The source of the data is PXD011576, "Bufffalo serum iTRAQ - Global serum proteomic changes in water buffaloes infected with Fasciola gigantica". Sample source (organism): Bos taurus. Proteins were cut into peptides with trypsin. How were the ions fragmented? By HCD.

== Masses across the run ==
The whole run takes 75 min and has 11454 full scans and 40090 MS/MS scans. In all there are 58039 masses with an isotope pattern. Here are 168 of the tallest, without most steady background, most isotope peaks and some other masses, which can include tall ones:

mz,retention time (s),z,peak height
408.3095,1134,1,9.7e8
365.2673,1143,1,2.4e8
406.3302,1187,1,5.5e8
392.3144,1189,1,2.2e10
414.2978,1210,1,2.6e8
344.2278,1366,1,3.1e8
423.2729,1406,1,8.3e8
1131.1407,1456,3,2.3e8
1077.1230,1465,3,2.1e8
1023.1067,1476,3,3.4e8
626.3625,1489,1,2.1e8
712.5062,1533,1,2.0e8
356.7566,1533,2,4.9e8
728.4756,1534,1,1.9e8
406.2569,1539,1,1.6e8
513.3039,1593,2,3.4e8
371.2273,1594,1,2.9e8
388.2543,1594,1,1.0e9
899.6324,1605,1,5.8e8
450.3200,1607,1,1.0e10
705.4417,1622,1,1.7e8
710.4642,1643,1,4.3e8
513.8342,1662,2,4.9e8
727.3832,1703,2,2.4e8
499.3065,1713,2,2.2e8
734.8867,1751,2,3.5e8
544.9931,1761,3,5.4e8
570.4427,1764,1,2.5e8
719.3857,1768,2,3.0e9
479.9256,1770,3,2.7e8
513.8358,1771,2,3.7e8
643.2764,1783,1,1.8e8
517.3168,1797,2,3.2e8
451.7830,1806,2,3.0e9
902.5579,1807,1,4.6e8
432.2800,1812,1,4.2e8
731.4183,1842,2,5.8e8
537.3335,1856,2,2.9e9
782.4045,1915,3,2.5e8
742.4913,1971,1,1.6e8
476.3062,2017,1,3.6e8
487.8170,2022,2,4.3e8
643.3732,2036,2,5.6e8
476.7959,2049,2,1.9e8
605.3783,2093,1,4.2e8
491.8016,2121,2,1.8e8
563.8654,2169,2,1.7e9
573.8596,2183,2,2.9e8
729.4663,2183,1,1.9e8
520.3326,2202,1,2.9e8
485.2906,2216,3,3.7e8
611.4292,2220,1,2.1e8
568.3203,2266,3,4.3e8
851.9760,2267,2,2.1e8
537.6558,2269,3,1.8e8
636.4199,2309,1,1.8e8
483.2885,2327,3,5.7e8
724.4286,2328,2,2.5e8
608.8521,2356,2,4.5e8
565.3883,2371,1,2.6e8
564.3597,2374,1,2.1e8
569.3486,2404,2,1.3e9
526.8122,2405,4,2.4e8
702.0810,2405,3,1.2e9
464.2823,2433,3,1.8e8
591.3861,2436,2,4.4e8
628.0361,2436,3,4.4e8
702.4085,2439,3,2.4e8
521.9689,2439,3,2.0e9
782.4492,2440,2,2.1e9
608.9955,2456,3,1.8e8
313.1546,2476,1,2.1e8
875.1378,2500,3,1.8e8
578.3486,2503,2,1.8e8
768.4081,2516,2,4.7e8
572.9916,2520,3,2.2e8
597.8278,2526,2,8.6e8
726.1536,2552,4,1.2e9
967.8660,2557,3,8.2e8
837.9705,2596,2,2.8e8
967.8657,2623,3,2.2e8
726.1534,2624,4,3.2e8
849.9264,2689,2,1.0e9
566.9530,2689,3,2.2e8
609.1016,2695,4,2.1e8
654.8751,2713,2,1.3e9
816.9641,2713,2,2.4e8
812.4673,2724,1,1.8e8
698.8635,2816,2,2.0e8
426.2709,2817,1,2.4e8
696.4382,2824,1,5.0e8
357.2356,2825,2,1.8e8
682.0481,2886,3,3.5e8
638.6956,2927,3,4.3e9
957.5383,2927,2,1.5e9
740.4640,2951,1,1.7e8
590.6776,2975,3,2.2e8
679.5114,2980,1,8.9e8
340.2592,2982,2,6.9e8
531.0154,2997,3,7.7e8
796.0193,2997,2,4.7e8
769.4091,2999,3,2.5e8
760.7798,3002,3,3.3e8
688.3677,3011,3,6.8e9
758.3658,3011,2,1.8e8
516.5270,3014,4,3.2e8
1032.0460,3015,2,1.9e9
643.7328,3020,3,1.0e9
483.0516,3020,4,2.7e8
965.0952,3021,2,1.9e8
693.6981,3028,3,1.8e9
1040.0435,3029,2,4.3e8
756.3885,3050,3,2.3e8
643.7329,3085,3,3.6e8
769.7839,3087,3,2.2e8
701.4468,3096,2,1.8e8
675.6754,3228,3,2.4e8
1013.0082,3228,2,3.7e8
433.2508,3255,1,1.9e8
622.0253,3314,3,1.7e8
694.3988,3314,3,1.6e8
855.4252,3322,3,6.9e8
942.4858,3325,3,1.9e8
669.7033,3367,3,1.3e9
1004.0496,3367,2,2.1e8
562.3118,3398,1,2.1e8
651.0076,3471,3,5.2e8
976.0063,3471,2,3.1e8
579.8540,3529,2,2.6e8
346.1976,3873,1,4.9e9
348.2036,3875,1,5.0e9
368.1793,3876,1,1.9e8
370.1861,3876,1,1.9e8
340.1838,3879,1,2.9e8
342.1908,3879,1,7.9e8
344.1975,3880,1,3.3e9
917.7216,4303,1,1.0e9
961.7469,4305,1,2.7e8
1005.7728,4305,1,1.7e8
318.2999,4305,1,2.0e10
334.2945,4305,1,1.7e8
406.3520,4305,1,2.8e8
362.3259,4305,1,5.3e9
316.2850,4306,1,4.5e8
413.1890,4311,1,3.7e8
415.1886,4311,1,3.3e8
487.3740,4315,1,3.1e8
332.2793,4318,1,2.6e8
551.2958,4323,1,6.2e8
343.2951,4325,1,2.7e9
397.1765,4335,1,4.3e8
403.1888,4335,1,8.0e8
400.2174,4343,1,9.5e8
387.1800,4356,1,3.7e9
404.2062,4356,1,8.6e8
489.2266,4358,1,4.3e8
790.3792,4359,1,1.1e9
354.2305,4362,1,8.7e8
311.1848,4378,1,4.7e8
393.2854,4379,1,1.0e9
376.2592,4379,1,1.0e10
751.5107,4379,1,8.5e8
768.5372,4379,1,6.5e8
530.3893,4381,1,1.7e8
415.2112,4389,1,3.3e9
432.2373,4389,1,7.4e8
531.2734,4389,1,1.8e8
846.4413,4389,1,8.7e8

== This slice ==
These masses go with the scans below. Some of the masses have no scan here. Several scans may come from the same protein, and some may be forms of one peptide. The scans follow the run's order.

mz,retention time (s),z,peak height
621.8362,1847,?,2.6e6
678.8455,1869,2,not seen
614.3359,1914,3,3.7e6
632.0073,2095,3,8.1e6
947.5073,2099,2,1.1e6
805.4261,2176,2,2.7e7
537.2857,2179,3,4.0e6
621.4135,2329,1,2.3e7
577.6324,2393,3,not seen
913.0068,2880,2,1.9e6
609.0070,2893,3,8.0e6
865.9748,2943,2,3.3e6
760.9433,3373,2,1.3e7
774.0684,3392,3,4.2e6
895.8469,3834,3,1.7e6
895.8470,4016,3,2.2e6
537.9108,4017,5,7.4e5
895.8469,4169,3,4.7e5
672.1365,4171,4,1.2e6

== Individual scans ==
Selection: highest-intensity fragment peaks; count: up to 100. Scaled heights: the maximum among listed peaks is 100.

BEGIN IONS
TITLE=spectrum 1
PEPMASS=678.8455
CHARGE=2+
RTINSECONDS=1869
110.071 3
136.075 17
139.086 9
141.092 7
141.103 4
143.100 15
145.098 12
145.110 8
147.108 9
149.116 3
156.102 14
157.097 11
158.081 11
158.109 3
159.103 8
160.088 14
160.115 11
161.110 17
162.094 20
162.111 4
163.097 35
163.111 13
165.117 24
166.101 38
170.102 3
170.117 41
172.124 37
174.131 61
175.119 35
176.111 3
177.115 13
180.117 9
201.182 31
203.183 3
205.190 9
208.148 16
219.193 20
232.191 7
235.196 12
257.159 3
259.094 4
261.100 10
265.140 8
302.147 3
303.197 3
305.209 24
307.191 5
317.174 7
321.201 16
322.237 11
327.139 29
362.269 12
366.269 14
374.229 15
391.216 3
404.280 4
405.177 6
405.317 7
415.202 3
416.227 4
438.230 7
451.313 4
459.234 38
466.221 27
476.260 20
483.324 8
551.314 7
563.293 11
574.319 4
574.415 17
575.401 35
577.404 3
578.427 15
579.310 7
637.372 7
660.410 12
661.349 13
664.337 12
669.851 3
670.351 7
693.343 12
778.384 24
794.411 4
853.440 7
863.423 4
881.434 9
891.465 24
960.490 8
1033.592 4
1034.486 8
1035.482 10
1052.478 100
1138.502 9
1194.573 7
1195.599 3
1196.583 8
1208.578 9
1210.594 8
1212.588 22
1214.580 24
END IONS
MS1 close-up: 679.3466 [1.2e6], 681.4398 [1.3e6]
Peak assignments: 175.119 [y1+ +R] | 476.260 [y4+ +PGF] | 563.293 [y5+ +S] | 664.337 [y6+ +T] | 778.384 [y7+ +N] | 891.465 [y8+ +I] | 466.221 [b1+ +[+304.2054]-C[+58.0055]] | 579.310 [b2+ +I] | 693.343 [b3+ +N] | 794.411 [b4+ +T] | 881.434 [b5+ +S] | 459.234 [y4-NH3+] | 863.423 [b5-H2O+] | 438.230 [a1+] | 551.314 [a2+] | 853.440 [a5+] | 669.851 [precursor-H2O++]
Suggested sequence: [+304.2054]-C[+58.0055]INTSPGFR
ID confidence: 0.90
Protein: Cartilage oligomeric matrix protein (COMP, P35445, Bos taurus)

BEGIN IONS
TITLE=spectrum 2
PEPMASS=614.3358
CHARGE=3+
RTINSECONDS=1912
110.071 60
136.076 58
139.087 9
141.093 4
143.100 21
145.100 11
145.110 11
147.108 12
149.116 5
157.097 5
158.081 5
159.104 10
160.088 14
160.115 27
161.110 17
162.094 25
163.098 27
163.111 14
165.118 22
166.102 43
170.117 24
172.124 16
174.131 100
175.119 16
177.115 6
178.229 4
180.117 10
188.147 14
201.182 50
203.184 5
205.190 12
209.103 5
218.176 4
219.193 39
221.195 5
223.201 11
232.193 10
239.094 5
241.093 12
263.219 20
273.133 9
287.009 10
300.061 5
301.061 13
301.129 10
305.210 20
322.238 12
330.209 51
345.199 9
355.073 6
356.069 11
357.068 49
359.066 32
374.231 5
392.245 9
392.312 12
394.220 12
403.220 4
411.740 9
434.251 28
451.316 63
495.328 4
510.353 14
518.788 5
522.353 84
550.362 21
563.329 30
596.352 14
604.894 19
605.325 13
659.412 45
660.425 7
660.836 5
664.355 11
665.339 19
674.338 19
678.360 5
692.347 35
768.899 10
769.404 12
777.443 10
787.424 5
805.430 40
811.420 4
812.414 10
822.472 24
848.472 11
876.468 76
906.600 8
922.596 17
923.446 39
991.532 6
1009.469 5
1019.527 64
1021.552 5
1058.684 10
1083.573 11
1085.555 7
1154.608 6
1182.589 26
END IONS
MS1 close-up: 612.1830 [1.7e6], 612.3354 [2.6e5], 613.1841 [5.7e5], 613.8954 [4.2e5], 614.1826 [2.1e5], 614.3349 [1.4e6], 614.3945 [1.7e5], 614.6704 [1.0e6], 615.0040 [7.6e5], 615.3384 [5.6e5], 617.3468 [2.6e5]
Peak assignments: 451.316 [y1+ +K(itraq8)] | 522.353 [y2+ +A] | 659.412 [y3+ +H] | 330.209 [y3++] | 822.472 [y4+ +Y] | 411.740 [y4++] | 518.788 [y6++ +AE(me)] | 434.251 [b1+ +(itraq8)-E] | 692.347 [b5+] | 805.430 [b6+ +L] | 876.468 [b7+ +A] | 1019.527 [b8+ +E(me)] | 1182.589 [b9+ +Y] | 674.338 [b5-H2O+] | 787.424 [b6-H2O+] | 664.355 [a5+] | 848.472 [a7+] | 991.532 [a8+] | 110.071 [immonium H] | 136.076 [immonium Y] | 305.210 [tag ion]
Suggested sequence: (itraq8)-EGGGSLAE(me)YHAK(itraq8)
ID confidence: 0.90
Protein: Apolipoprotein A-I (APOA1, P15497, Bos taurus)

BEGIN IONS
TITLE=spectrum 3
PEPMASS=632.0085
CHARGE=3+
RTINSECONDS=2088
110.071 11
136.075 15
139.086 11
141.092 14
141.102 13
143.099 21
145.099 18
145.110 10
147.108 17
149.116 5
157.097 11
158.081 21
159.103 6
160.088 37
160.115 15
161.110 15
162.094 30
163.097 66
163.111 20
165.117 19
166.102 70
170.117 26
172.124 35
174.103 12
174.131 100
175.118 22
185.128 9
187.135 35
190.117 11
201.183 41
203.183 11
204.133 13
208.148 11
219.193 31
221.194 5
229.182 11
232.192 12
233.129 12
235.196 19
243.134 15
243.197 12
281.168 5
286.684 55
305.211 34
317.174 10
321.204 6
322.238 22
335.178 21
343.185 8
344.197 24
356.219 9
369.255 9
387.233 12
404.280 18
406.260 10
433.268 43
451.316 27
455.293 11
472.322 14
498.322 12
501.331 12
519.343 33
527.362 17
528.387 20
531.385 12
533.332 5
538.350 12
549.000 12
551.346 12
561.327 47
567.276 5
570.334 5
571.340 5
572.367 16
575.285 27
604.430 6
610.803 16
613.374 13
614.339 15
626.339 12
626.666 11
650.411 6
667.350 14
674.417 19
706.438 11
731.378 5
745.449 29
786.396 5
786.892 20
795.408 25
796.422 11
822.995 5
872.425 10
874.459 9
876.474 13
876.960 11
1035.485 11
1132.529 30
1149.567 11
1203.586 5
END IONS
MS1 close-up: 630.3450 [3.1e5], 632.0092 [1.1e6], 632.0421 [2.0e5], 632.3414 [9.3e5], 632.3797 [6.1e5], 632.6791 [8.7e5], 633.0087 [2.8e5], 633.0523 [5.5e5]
Peak assignments: 175.118 [y1+ +R] | 572.367 [y4+ +LRQ] | 286.684 [y4++] | 344.197 [y5++ +D] | 1149.567 [y9+] | 575.285 [y9++] | 610.803 [y10++ +A] | 667.350 [y11++ +L] | 731.378 [y12++ +Q] | 433.268 [b1+ +(itraq8)-Q] | 561.327 [b2+ +Q] | 674.417 [b3+ +L] | 745.449 [b4+ +A] | 796.422 [b11++] | 872.425 [y7-NH3+] | 1035.485 [y8-NH3+] | 1132.529 [y9-NH3+] | 1203.586 [y10-NH3+] | 533.332 [a2+] | 626.339 [precursor-NH3+++] | 136.075 [immonium Y] | 305.211 [tag ion]
Suggested sequence: (itraq8)-QQLAPYSDDLRQR
ID confidence: 0.99
Protein: Apolipoprotein A-I (APOA1, P15497, Bos taurus)

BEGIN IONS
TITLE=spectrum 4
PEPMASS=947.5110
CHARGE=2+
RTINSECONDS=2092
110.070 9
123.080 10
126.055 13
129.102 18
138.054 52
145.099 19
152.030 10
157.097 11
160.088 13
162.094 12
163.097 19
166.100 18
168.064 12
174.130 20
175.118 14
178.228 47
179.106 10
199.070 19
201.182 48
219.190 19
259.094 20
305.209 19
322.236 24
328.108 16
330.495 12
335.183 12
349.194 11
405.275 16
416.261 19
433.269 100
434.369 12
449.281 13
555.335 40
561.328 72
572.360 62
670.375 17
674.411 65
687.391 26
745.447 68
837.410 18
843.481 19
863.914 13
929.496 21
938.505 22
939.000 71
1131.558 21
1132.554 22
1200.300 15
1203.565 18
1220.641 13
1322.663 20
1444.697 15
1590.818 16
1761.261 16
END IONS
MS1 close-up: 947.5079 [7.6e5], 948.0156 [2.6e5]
The same neutral mass as scan 3, at another charge and at about the same time. The peaks in common include scan 3's b1+, b2+, b3+, b4+, y1+ and y4+.
Peak assignments: 175.118 [y1+ +R] | 572.360 [y4+ +LRQ] | 687.391 [y5+ +D] | 433.269 [b1+ +(itraq8)-Q] | 561.328 [b2+ +Q] | 674.411 [b3+ +L] | 745.447 [b4+ +A] | 555.335 [y4-NH3+] | 1131.558 [y9-H2O+] | 1203.565 [y10-NH3+] | 405.275 [a1+] | 938.505 [precursor-H2O++] | 305.209 [tag ion] | 1132.554 [y9-H2O+ 13C]
Suggested sequence: (itraq8)-QQLAPYSDDLRQR
ID confidence: 0.90
Protein: Apolipoprotein A-I (APOA1, P15497, Bos taurus)

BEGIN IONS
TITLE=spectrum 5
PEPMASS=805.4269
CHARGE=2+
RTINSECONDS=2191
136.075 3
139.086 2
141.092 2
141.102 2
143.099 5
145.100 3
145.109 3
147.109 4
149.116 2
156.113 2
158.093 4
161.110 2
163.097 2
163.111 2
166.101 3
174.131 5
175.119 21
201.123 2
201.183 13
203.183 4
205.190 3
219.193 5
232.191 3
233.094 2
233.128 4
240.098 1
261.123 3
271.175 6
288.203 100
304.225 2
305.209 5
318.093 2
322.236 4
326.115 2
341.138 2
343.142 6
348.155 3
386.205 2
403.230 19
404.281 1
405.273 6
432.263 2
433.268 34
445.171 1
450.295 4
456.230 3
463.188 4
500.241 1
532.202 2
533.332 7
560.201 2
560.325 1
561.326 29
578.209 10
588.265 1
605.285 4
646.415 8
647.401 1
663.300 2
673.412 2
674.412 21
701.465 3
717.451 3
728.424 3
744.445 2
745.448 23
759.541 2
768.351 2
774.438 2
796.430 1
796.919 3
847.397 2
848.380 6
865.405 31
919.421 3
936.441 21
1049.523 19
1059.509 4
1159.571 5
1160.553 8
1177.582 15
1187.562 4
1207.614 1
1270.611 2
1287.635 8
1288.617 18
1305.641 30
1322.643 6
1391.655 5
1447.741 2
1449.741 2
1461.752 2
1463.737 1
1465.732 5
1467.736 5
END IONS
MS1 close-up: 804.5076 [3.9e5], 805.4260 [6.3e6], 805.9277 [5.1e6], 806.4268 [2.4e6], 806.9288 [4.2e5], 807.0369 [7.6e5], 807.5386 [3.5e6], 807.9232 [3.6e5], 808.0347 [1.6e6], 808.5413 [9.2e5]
Relative to scan 3, the neutral mass is about 284.16 Da lighter. Recurring here: that scan's b1+, b2+, b3+, b4+ and y1+. Shifted by that mass: scan 3's y4+ to 288.203 (y2+ here), y9+ to 865.405 (y7+ here).
Peak assignments: 175.119 [y1+ +R] | 288.203 [y2+ +L] | 403.230 [y3+ +D] | 605.285 [y5+ +SD] | 768.351 [y6+ +Y] | 865.405 [y7+ +P] | 936.441 [y8+ +A] | 1049.523 [y9+ +L] | 1177.582 [y10+ +Q] | 433.268 [b1+ +(itraq8)-Q] | 561.326 [b2+ +Q] | 674.412 [b3+ +L] | 745.448 [b4+ +A] | 1207.614 [b8+] | 1322.643 [b9+ +D] | 158.093 [y1-NH3+] | 271.175 [y2-NH3+] | 386.205 [y3-NH3+] | 500.241 [y4-H2O+] | 588.265 [y5-NH3+] | 847.397 [y7-H2O+] | 848.380 [y7-NH3+] | 919.421 [y8-NH3+] | 1159.571 [y10-H2O+] | 1160.553 [y10-NH3+] | 728.424 [b4-NH3+] | 405.273 [a1+] | 533.332 [a2+] | 646.415 [a3+] | 717.451 [a4+] | 796.430 [precursor-H2O++] | 796.919 [precursor-NH3++] | 233.128 [int PY-CO] | 261.123 [int PY] | 318.093 [int SDD] | 348.155 [int PYS] | 578.209 [int PYSDD] | 136.075 [immonium Y]
Suggested sequence: (itraq8)-QQLAPYSDDLR
ID confidence: 0.99
Protein: Apolipoprotein A-I (APOA1, P15497, Bos taurus)

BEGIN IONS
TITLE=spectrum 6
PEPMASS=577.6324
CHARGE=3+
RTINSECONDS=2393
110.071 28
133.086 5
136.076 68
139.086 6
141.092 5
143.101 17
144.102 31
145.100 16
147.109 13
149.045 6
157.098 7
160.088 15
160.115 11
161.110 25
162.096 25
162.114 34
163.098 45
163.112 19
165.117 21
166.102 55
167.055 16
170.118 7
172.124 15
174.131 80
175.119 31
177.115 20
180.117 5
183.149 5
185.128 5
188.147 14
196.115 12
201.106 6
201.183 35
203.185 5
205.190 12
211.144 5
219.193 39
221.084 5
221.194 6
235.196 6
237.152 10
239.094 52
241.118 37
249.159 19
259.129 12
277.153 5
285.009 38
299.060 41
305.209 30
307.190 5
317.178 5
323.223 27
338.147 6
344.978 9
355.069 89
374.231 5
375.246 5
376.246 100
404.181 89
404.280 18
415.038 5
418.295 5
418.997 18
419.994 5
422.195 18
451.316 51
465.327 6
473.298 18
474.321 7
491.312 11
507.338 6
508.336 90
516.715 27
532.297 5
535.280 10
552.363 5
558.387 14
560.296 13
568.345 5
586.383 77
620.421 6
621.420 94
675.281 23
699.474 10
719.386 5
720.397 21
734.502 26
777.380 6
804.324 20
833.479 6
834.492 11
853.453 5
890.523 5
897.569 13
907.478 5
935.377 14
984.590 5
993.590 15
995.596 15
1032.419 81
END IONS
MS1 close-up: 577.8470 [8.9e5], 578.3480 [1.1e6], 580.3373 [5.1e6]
Peak assignments: 175.119 [y1+ +R] | 675.281 [y5+] | 338.147 [y5++] | 804.324 [y6+ +E] | 935.377 [y7+ +M] | 1032.419 [y8+ +P] | 516.715 [y8++] | 376.246 [b1+ +[+304.2054]-A] | 473.298 [b2+ +P] | 586.383 [b3+ +L] | 699.474 [b4+ +I] | 558.387 [a3+] | 110.071 [immonium H] | 305.209 [tag ion]
Suggested sequence: [+304.2054]-APLIPMEHC[+58.0055]TTR
ID confidence: 0.90
Protein: SPARC (SPARC, P13213, Bos taurus)

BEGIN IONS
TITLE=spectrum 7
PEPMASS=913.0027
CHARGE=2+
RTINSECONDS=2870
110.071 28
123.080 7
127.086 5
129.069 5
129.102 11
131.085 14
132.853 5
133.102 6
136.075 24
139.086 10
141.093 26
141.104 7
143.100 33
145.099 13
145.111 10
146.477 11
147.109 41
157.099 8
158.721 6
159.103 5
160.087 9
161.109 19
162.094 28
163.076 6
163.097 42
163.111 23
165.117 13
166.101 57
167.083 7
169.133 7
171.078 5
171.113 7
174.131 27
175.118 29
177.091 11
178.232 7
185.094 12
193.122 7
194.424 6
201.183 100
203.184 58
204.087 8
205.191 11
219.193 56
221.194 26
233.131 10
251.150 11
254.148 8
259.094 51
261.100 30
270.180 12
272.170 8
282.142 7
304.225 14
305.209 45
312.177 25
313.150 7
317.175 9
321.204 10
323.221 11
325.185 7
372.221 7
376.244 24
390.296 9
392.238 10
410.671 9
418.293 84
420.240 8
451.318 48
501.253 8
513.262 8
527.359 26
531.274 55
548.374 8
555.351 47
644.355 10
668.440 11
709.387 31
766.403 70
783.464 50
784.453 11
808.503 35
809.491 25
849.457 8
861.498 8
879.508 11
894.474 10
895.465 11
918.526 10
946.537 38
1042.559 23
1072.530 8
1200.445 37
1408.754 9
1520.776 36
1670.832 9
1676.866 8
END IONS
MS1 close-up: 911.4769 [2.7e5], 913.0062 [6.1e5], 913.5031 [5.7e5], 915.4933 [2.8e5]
Peak assignments: 451.318 [y1+ +K[+304.2054]] | 709.387 [y3+ +PC[+58.0055]] | 766.403 [y4+ +G] | 879.508 [y5+ +I] | 1042.559 [y6+ +Y] | 418.293 [b1+ +[+304.2054]-L] | 555.351 [b2+ +H] | 668.440 [b3+ +L] | 783.464 [b4+ +D] | 946.537 [b5+ +Y] | 513.262 [y6-NH3++] | 390.296 [a1+] | 527.359 [a2+] | 110.071 [immonium H] | 136.075 [immonium Y]
Suggested sequence: [+304.2054]-LHLDYIGPC[+58.0055]K[+304.2054]
ID confidence: 0.90
Protein: SPARC (SPARC, P13213, Bos taurus)

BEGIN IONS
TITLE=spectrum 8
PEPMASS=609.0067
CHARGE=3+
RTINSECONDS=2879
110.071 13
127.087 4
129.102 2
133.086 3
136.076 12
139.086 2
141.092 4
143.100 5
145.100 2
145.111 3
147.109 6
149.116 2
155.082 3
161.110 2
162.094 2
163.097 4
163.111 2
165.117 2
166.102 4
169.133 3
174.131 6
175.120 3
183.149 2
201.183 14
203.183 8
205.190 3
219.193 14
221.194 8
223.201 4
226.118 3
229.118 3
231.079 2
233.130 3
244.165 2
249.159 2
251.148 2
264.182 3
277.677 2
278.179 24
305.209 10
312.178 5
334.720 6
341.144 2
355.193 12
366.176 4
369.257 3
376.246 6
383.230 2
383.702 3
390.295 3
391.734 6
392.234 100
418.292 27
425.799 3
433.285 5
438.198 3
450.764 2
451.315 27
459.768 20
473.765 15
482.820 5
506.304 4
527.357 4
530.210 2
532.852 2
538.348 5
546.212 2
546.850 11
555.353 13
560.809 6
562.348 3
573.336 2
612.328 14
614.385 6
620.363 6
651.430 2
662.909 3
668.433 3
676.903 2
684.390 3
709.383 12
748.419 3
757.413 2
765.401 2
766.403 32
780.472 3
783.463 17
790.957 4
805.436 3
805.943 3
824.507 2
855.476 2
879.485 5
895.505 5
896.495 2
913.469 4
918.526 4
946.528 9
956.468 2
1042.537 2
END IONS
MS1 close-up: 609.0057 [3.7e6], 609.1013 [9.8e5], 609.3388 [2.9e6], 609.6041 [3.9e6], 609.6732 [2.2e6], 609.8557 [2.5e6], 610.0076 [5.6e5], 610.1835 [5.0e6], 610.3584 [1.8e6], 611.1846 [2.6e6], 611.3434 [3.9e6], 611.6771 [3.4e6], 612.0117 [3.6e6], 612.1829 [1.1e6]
Same neutral mass as scan 7, at another charge and at about the same time. The peaks in common include scan 7's b2+, b3+, b4+, b5+, y1+, y3+, y4+ and y6+.
Peak assignments: 451.315 [y1+ +K[+304.2054]] | 612.328 [y2+ +C[+58.0055]] | 709.383 [y3+ +P] | 355.193 [y3++] | 766.403 [y4+ +G] | 383.702 [y4++] | 879.485 [y5+ +I] | 1042.537 [y6+ +Y] | 418.292 [b1+ +[+304.2054]-L] | 555.353 [b2+ +H] | 278.179 [b2++] | 668.433 [b3+ +L] | 334.720 [b3++] | 783.463 [b4+ +D] | 392.234 [b4++] | 946.528 [b5+ +Y] | 473.765 [b5++] | 383.230 [b4-H2O++] | 390.295 [a1+] | 527.357 [a2+] | 918.526 [a5+] | 127.087 [int GP-CO] | 155.082 [int GP] | 229.118 [int LD] | 251.148 [int HL] | 366.176 [int HLD] | 110.071 [immonium H] | 136.076 [immonium Y] | 305.209 [tag ion]
Suggested sequence: [+304.2054]-LHLDYIGPC[+58.0055]K[+304.2054]
ID confidence: 0.90
Protein: SPARC (SPARC, P13213, Bos taurus)

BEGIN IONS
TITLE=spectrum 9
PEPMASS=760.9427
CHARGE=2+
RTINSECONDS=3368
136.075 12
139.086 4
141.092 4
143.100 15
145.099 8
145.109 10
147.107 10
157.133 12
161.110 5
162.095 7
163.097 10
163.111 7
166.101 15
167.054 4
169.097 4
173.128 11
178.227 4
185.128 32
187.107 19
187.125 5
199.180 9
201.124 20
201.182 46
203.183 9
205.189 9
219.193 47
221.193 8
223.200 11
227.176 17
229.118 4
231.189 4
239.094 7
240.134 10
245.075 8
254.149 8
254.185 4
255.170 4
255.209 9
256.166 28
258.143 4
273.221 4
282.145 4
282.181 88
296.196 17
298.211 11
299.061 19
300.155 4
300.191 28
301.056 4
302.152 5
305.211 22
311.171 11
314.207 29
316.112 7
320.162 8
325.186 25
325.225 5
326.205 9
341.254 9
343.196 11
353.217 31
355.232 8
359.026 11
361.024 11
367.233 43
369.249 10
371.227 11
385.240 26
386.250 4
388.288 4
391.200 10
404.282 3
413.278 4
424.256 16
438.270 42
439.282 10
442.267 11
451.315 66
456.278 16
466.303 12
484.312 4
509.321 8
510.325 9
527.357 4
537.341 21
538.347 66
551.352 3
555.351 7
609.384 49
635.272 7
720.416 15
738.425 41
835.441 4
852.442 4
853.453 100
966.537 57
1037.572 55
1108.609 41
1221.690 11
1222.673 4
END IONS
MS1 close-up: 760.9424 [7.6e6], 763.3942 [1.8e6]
Peak assignments: 451.315 [y1+ +K(itraq8)] | 538.347 [y2+ +S] | 609.384 [y3+ +A] | 738.425 [y4+ +E] | 853.453 [y5+ +D] | 966.537 [y6+ +I] | 1037.572 [y7+ +A] | 1108.609 [y8+ +A] | 1221.690 [y9+ +L] | 187.107 [b2+ +VS] | 300.191 [b3+ +I] | 413.278 [b4+ +L] | 484.312 [b5+ +A] | 555.351 [b6+ +A] | 720.416 [y4-H2O+] | 835.441 [y5-H2O+] | 169.097 [b2-H2O+] | 282.181 [b3-H2O+] | 466.303 [b5-H2O+] | 537.341 [b6-H2O+] | 157.133 [int LA-CO] | 173.128 [int SI-CO] | 185.128 [int LA] | 199.180 [int IL-CO] | 201.124 [int SI] | 227.176 [int IL] | 229.118 [int ID] | 245.075 [int DE] | 256.166 [int LAA] | 296.196 [int SIL-H2O] | 298.211 [int ILA] | 300.155 [int AID] | 314.207 [int SIL] | 316.112 [int DEA] | 369.249 [int ILAA] | 385.240 [int SILA] | 305.211 [tag ion]
Suggested sequence: VSILAAIDEASK(itraq8)
ID confidence: 0.99
Protein: Apolipoprotein A-I (APOA1, P15497, Bos taurus)

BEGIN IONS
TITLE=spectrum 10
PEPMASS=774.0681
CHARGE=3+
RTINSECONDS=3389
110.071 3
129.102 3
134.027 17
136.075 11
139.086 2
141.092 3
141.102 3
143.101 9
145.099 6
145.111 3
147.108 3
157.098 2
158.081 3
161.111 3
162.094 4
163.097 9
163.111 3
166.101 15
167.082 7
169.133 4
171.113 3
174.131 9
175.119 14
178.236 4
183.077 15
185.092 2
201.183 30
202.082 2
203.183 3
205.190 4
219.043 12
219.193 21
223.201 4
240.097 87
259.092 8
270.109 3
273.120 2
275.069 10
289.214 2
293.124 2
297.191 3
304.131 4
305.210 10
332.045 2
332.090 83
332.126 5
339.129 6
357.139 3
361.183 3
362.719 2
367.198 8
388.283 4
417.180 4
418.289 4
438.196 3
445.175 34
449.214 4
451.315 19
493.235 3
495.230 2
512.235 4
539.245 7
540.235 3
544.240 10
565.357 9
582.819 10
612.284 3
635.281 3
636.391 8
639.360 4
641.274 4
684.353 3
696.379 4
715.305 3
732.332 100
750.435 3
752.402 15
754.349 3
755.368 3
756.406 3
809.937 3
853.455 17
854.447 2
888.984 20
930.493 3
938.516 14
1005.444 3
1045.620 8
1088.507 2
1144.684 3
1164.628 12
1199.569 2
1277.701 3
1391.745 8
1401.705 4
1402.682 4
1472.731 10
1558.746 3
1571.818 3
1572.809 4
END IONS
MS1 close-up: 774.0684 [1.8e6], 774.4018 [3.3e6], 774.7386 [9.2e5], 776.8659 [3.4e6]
Peak assignments: 175.119 [y1+ +R] | 449.214 [y3+ +C[+58.0055]L] | 635.281 [y5+ +GE] | 732.332 [y6+ +P] | 1164.628 [y7+ +K[+304.2054]] | 582.819 [y7++] | 1277.701 [y8+ +L] | 639.360 [y8++] | 1391.745 [y9+ +N] | 696.379 [y9++] | 809.937 [y11++ +NL] | 853.455 [y12++ +S] | 888.984 [y13++ +A] | 938.516 [y14++ +V] | 275.069 [b2+ +[+42.0106]-AC[+58.0055]] | 332.090 [b3+ +G] | 445.175 [b4+ +L] | 544.240 [b5+ +V] | 715.305 [y6-NH3+] | 1571.818 [b12-NH3+] | 417.180 [a4+] | 171.113 [int GL] | 202.082 [int SN] | 219.043 [int C[+58.0055]G] | 273.120 [int ASN] | 332.126 [int C[+58.0055]GL] | 305.210 [tag ion] | 1572.809 [b12-NH3+ 13C]
Suggested sequence: [+42.0106]-AC[+58.0055]GLVASNLNLK[+304.2054]PGEC[+58.0055]LR
ID confidence: 0.90
Protein: Galectin-1 (LGALS1, P11116, Bos taurus)

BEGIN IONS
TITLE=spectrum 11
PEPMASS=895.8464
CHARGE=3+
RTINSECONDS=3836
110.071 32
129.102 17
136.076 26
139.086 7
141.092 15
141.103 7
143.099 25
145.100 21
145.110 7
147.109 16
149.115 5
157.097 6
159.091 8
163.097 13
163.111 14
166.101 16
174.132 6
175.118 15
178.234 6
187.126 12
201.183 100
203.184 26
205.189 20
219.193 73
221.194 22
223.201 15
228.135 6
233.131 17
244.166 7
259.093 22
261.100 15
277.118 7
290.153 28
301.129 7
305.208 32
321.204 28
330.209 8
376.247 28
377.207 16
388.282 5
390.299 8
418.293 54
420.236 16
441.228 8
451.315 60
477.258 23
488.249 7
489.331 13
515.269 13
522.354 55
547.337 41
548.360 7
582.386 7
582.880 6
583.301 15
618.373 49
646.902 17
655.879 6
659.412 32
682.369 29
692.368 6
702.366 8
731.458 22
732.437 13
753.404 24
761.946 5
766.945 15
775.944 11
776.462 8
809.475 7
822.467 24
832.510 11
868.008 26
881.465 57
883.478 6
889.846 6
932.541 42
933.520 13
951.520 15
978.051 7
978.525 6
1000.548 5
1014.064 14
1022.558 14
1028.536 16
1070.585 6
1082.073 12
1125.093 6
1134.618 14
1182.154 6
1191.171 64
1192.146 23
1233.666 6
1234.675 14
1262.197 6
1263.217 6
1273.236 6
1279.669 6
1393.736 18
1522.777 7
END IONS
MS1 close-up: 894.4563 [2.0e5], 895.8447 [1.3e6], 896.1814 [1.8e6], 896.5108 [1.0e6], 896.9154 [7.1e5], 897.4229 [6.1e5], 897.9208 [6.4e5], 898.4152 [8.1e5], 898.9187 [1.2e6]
Compared with scan 2, this peptide measures about 844.53 Da heavier. The peaks in common include scan 2's y1+, y2+, y3+, y3++ and y4+.
Peak assignments: 451.315 [y1+ +K(itraq8)] | 522.354 [y2+ +A] | 659.412 [y3+ +H] | 330.209 [y3++] | 822.467 [y4+ +Y] | 951.520 [y5+ +E] | 1022.558 [y6+ +A] | 1393.736 [y11+] | 1522.777 [y12+ +E] | 978.051 [y13++ +K(itraq8)] | 1134.618 [y16++ +EAL] | 418.293 [b1+ +(itraq8)-L] | 547.337 [b2+ +E] | 618.373 [b3+ +A] | 731.458 [b4+ +L] | 582.386 [b5++ +K(itraq8)] | 646.902 [b6++ +E] | 732.437 [b9++ +GGG] | 775.944 [b10++ +S] | 832.510 [b11++ +L] | 868.008 [b12++ +A] | 932.541 [b13++ +E] | 1014.064 [b14++ +Y] | 933.520 [y5-H2O+] | 766.945 [b10-H2O++] | 390.299 [a1+] | 889.846 [precursor-H2O+++] | 110.071 [immonium H] | 136.076 [immonium Y]
Suggested sequence: (itraq8)-LEALK(itraq8)EGGGSLAEYHAK(itraq8)
ID confidence: 0.99
Protein: Apolipoprotein A-I (APOA1, P15497, Bos taurus)

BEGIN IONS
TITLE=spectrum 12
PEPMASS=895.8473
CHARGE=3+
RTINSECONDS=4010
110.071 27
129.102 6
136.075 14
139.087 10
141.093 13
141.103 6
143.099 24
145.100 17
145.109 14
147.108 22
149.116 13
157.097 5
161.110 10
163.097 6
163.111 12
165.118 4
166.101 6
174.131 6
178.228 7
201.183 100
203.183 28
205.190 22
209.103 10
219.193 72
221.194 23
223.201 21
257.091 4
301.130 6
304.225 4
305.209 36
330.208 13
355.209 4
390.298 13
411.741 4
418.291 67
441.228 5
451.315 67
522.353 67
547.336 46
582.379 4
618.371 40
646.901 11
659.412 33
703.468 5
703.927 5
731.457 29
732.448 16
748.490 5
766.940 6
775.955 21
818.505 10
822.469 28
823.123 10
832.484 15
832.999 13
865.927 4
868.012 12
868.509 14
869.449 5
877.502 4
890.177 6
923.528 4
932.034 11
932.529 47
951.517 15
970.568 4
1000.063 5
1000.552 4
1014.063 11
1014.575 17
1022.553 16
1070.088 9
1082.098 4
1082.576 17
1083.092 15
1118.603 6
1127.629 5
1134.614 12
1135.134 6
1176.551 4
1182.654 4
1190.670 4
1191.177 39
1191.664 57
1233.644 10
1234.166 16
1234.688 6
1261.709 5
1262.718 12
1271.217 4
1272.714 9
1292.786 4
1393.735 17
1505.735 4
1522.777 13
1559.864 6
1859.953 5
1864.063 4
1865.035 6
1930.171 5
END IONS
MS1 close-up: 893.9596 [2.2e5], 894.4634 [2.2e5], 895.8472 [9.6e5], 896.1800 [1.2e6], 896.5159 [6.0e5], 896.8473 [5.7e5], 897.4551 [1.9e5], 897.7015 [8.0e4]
The same precursor as scan 11, but 3 min later. Recurring here: scan 11's y3+, y3++, y4+, y5+, y6+, y11+, y12+ and y16++.
Peak assignments: 451.315 [y1+ +K(itraq8)] | 522.353 [y2+ +A] | 659.412 [y3+ +H] | 330.208 [y3++] | 822.469 [y4+ +Y] | 411.741 [y4++] | 951.517 [y5+ +E] | 1022.553 [y6+ +A] | 1393.735 [y11+] | 1522.777 [y12+ +E] | 1070.088 [y15++ +ALK(itraq8)] | 1134.614 [y16++ +E] | 418.291 [b1+ +(itraq8)-L] | 547.336 [b2+ +E] | 618.371 [b3+ +A] | 731.457 [b4+ +L] | 582.379 [b5++ +K(itraq8)] | 1292.786 [b6+ +E] | 646.901 [b6++] | 703.927 [b8++ +GG] | 732.448 [b9++ +G] | 775.955 [b10++ +S] | 832.484 [b11++ +L] | 868.012 [b12++ +A] | 1864.063 [b13+ +E] | 932.529 [b13++] | 1014.063 [b14++ +Y] | 1082.576 [b15++ +H] | 1118.603 [y7-NH3+] | 1505.735 [y12-NH3+] | 766.940 [b10-H2O++] | 923.528 [b13-H2O++] | 390.298 [a1+] | 890.177 [precursor-NH3+++] | 209.103 [int HA] | 301.130 [int YH] | 110.071 [immonium H] | 136.075 [immonium Y] | 305.209 [tag ion] | 868.509 [b12++ 13C]
Suggested sequence: (itraq8)-LEALK(itraq8)EGGGSLAEYHAK(itraq8)
ID confidence: 0.99
Protein: Apolipoprotein A-I (APOA1, P15497, Bos taurus)

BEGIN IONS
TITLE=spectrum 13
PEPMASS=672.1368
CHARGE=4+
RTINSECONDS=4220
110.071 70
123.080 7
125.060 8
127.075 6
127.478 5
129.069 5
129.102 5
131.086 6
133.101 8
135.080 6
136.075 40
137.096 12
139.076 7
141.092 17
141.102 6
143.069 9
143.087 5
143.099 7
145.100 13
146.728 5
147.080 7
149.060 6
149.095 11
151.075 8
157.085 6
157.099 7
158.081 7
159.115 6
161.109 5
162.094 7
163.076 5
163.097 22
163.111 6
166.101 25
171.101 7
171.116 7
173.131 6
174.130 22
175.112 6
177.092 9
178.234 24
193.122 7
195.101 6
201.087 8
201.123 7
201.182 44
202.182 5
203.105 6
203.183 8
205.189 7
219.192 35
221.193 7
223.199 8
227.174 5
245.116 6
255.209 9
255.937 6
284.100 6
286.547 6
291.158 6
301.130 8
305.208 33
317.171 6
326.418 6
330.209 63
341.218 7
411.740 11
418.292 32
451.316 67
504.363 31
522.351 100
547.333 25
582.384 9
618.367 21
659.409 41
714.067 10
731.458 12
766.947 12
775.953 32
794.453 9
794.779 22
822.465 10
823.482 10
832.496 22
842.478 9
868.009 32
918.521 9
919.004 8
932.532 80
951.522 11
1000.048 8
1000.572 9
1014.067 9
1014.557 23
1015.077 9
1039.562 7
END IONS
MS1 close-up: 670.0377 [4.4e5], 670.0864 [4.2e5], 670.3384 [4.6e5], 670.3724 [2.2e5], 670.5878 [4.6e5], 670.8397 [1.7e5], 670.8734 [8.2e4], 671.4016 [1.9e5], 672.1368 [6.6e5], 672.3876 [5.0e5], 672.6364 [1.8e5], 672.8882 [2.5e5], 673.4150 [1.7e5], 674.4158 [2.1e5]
The same neutral mass as scan 11, at another charge, but 6 min later. The peaks in common include scan 11's b13++, b14++, y1+, y2+, y3+, y3++, y4+ and y5+.
Peak assignments: 451.316 [y1+ +K(itraq8)] | 522.351 [y2+ +A] | 659.409 [y3+ +H] | 330.209 [y3++] | 822.465 [y4+ +Y] | 411.740 [y4++] | 951.522 [y5+ +E] | 418.292 [b1+ +(itraq8)-L] | 547.333 [b2+ +E] | 618.367 [b3+ +A] | 731.458 [b4+ +L] | 582.384 [b5++ +K(itraq8)] | 775.953 [b10++] | 832.496 [b11++ +L] | 868.009 [b12++ +A] | 932.532 [b13++ +E] | 1014.067 [b14++ +Y] | 766.947 [b10-H2O++] | 823.482 [b11-H2O++] | 201.087 [int EA] | 201.123 [int SL] | 301.130 [int YH] | 110.071 [immonium H] | 136.075 [immonium Y]
Suggested sequence: (itraq8)-LEALK(itraq8)EGGGSLAEYHAK(itraq8)
ID confidence: 0.99
Protein: Apolipoprotein A-I (APOA1, P15497, Bos taurus)

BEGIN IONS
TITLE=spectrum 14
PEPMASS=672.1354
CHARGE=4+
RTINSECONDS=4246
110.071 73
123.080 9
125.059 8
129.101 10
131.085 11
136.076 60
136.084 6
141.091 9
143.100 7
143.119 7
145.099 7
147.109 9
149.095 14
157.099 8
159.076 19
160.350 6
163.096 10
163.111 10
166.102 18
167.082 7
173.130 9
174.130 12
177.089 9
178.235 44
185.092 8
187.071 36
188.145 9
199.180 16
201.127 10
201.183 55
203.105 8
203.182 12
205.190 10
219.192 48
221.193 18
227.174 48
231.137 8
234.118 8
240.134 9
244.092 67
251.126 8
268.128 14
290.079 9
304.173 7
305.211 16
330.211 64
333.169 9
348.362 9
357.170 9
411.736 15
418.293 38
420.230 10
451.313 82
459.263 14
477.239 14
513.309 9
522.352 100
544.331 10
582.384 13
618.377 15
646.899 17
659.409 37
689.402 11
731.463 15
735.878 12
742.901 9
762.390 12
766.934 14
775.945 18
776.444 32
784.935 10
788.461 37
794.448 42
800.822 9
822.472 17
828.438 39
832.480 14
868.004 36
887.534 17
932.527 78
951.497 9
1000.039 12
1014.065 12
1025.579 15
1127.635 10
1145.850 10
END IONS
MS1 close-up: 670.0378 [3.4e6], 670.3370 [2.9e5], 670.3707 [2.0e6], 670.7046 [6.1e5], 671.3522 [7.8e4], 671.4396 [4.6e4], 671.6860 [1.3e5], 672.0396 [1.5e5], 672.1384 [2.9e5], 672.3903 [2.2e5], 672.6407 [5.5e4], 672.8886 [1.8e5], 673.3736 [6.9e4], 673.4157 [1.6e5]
Same neutral mass as scan 11, in a different charge state, but 7 min later. Shared peaks include scan 11's b12++, b13++, b14++, y1+, y2+, y3+, y3++ and y4+.
Peak assignments: 451.313 [y1+ +K(itraq8)] | 522.352 [y2+ +A] | 659.409 [y3+ +H] | 330.211 [y3++] | 822.472 [y4+ +Y] | 411.736 [y4++] | 951.497 [y5+ +E] | 418.293 [b1+ +(itraq8)-L] | 618.377 [b3+ +EA] | 731.463 [b4+ +L] | 582.384 [b5++ +K(itraq8)] | 646.899 [b6++ +E] | 775.945 [b10++] | 832.480 [b11++ +L] | 868.004 [b12++ +A] | 932.527 [b13++ +E] | 1014.065 [b14++ +Y] | 1025.579 [y14-H2O++] | 766.934 [b10-H2O++] | 159.076 [int EG-CO] | 187.071 [int EG] | 244.092 [int EGG] | 110.071 [immonium H] | 136.076 [immonium Y] | 305.211 [tag ion] | 776.444 [b10++ 13C]
Suggested sequence: (itraq8)-LEALK(itraq8)EGGGSLAEYHAK(itraq8)
ID confidence: 0.99
Protein: Apolipoprotein A-I (APOA1, P15497, Bos taurus)

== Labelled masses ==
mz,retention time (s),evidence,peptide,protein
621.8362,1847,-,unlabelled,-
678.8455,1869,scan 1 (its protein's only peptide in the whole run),[+304.2054]-C[+58.0055]INTSPGFR,COMP (rests on one peptide)
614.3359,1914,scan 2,(itraq8)-EGGGSLAE(me)YHAK(itraq8),APOA1
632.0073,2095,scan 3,(itraq8)-QQLAPYSDDLRQR,APOA1
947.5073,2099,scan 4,(itraq8)-QQLAPYSDDLRQR,APOA1
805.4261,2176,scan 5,(itraq8)-QQLAPYSDDLR,APOA1
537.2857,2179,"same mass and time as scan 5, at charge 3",(itraq8)-QQLAPYSDDLR,APOA1
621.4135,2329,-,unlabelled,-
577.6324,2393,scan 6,[+304.2054]-APLIPMEHC[+58.0055]TTR,SPARC
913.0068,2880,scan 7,[+304.2054]-LHLDYIGPC[+58.0055]K[+304.2054],SPARC
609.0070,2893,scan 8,[+304.2054]-LHLDYIGPC[+58.0055]K[+304.2054],SPARC
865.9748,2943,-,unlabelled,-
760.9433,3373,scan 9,VSILAAIDEASK(itraq8),APOA1
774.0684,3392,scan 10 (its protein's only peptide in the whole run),[+42.0106]-AC[+58.0055]GLVASNLNLK[+304.2054]PGEC[+58.0055]LR,LGALS1 (rests on one peptide)
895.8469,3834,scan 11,(itraq8)-LEALK(itraq8)EGGGSLAEYHAK(itraq8),APOA1
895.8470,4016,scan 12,(itraq8)-LEALK(itraq8)EGGGSLAEYHAK(itraq8),APOA1
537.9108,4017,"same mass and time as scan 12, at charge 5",(itraq8)-LEALK(itraq8)EGGGSLAEYHAK(itraq8),APOA1
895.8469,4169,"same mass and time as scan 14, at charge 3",(itraq8)-LEALK(itraq8)EGGGSLAEYHAK(itraq8),APOA1
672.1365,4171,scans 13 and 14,(itraq8)-LEALK(itraq8)EGGGSLAEYHAK(itraq8),APOA1

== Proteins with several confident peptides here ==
- Scans 2, 3, 4, 5, 9, 11, 12, 13 and 14: 5 peptides of Apolipoprotein A-I (APOA1, P15497, Bos taurus). These scans cover residues 184-196, 201-217 and 249-260 of its 265 residues.
- Scans 6, 7 and 8: 2 peptides of SPARC (SPARC, P13213, Bos taurus). These scans cover residues 141-150 and 257-268 of its 303 residues.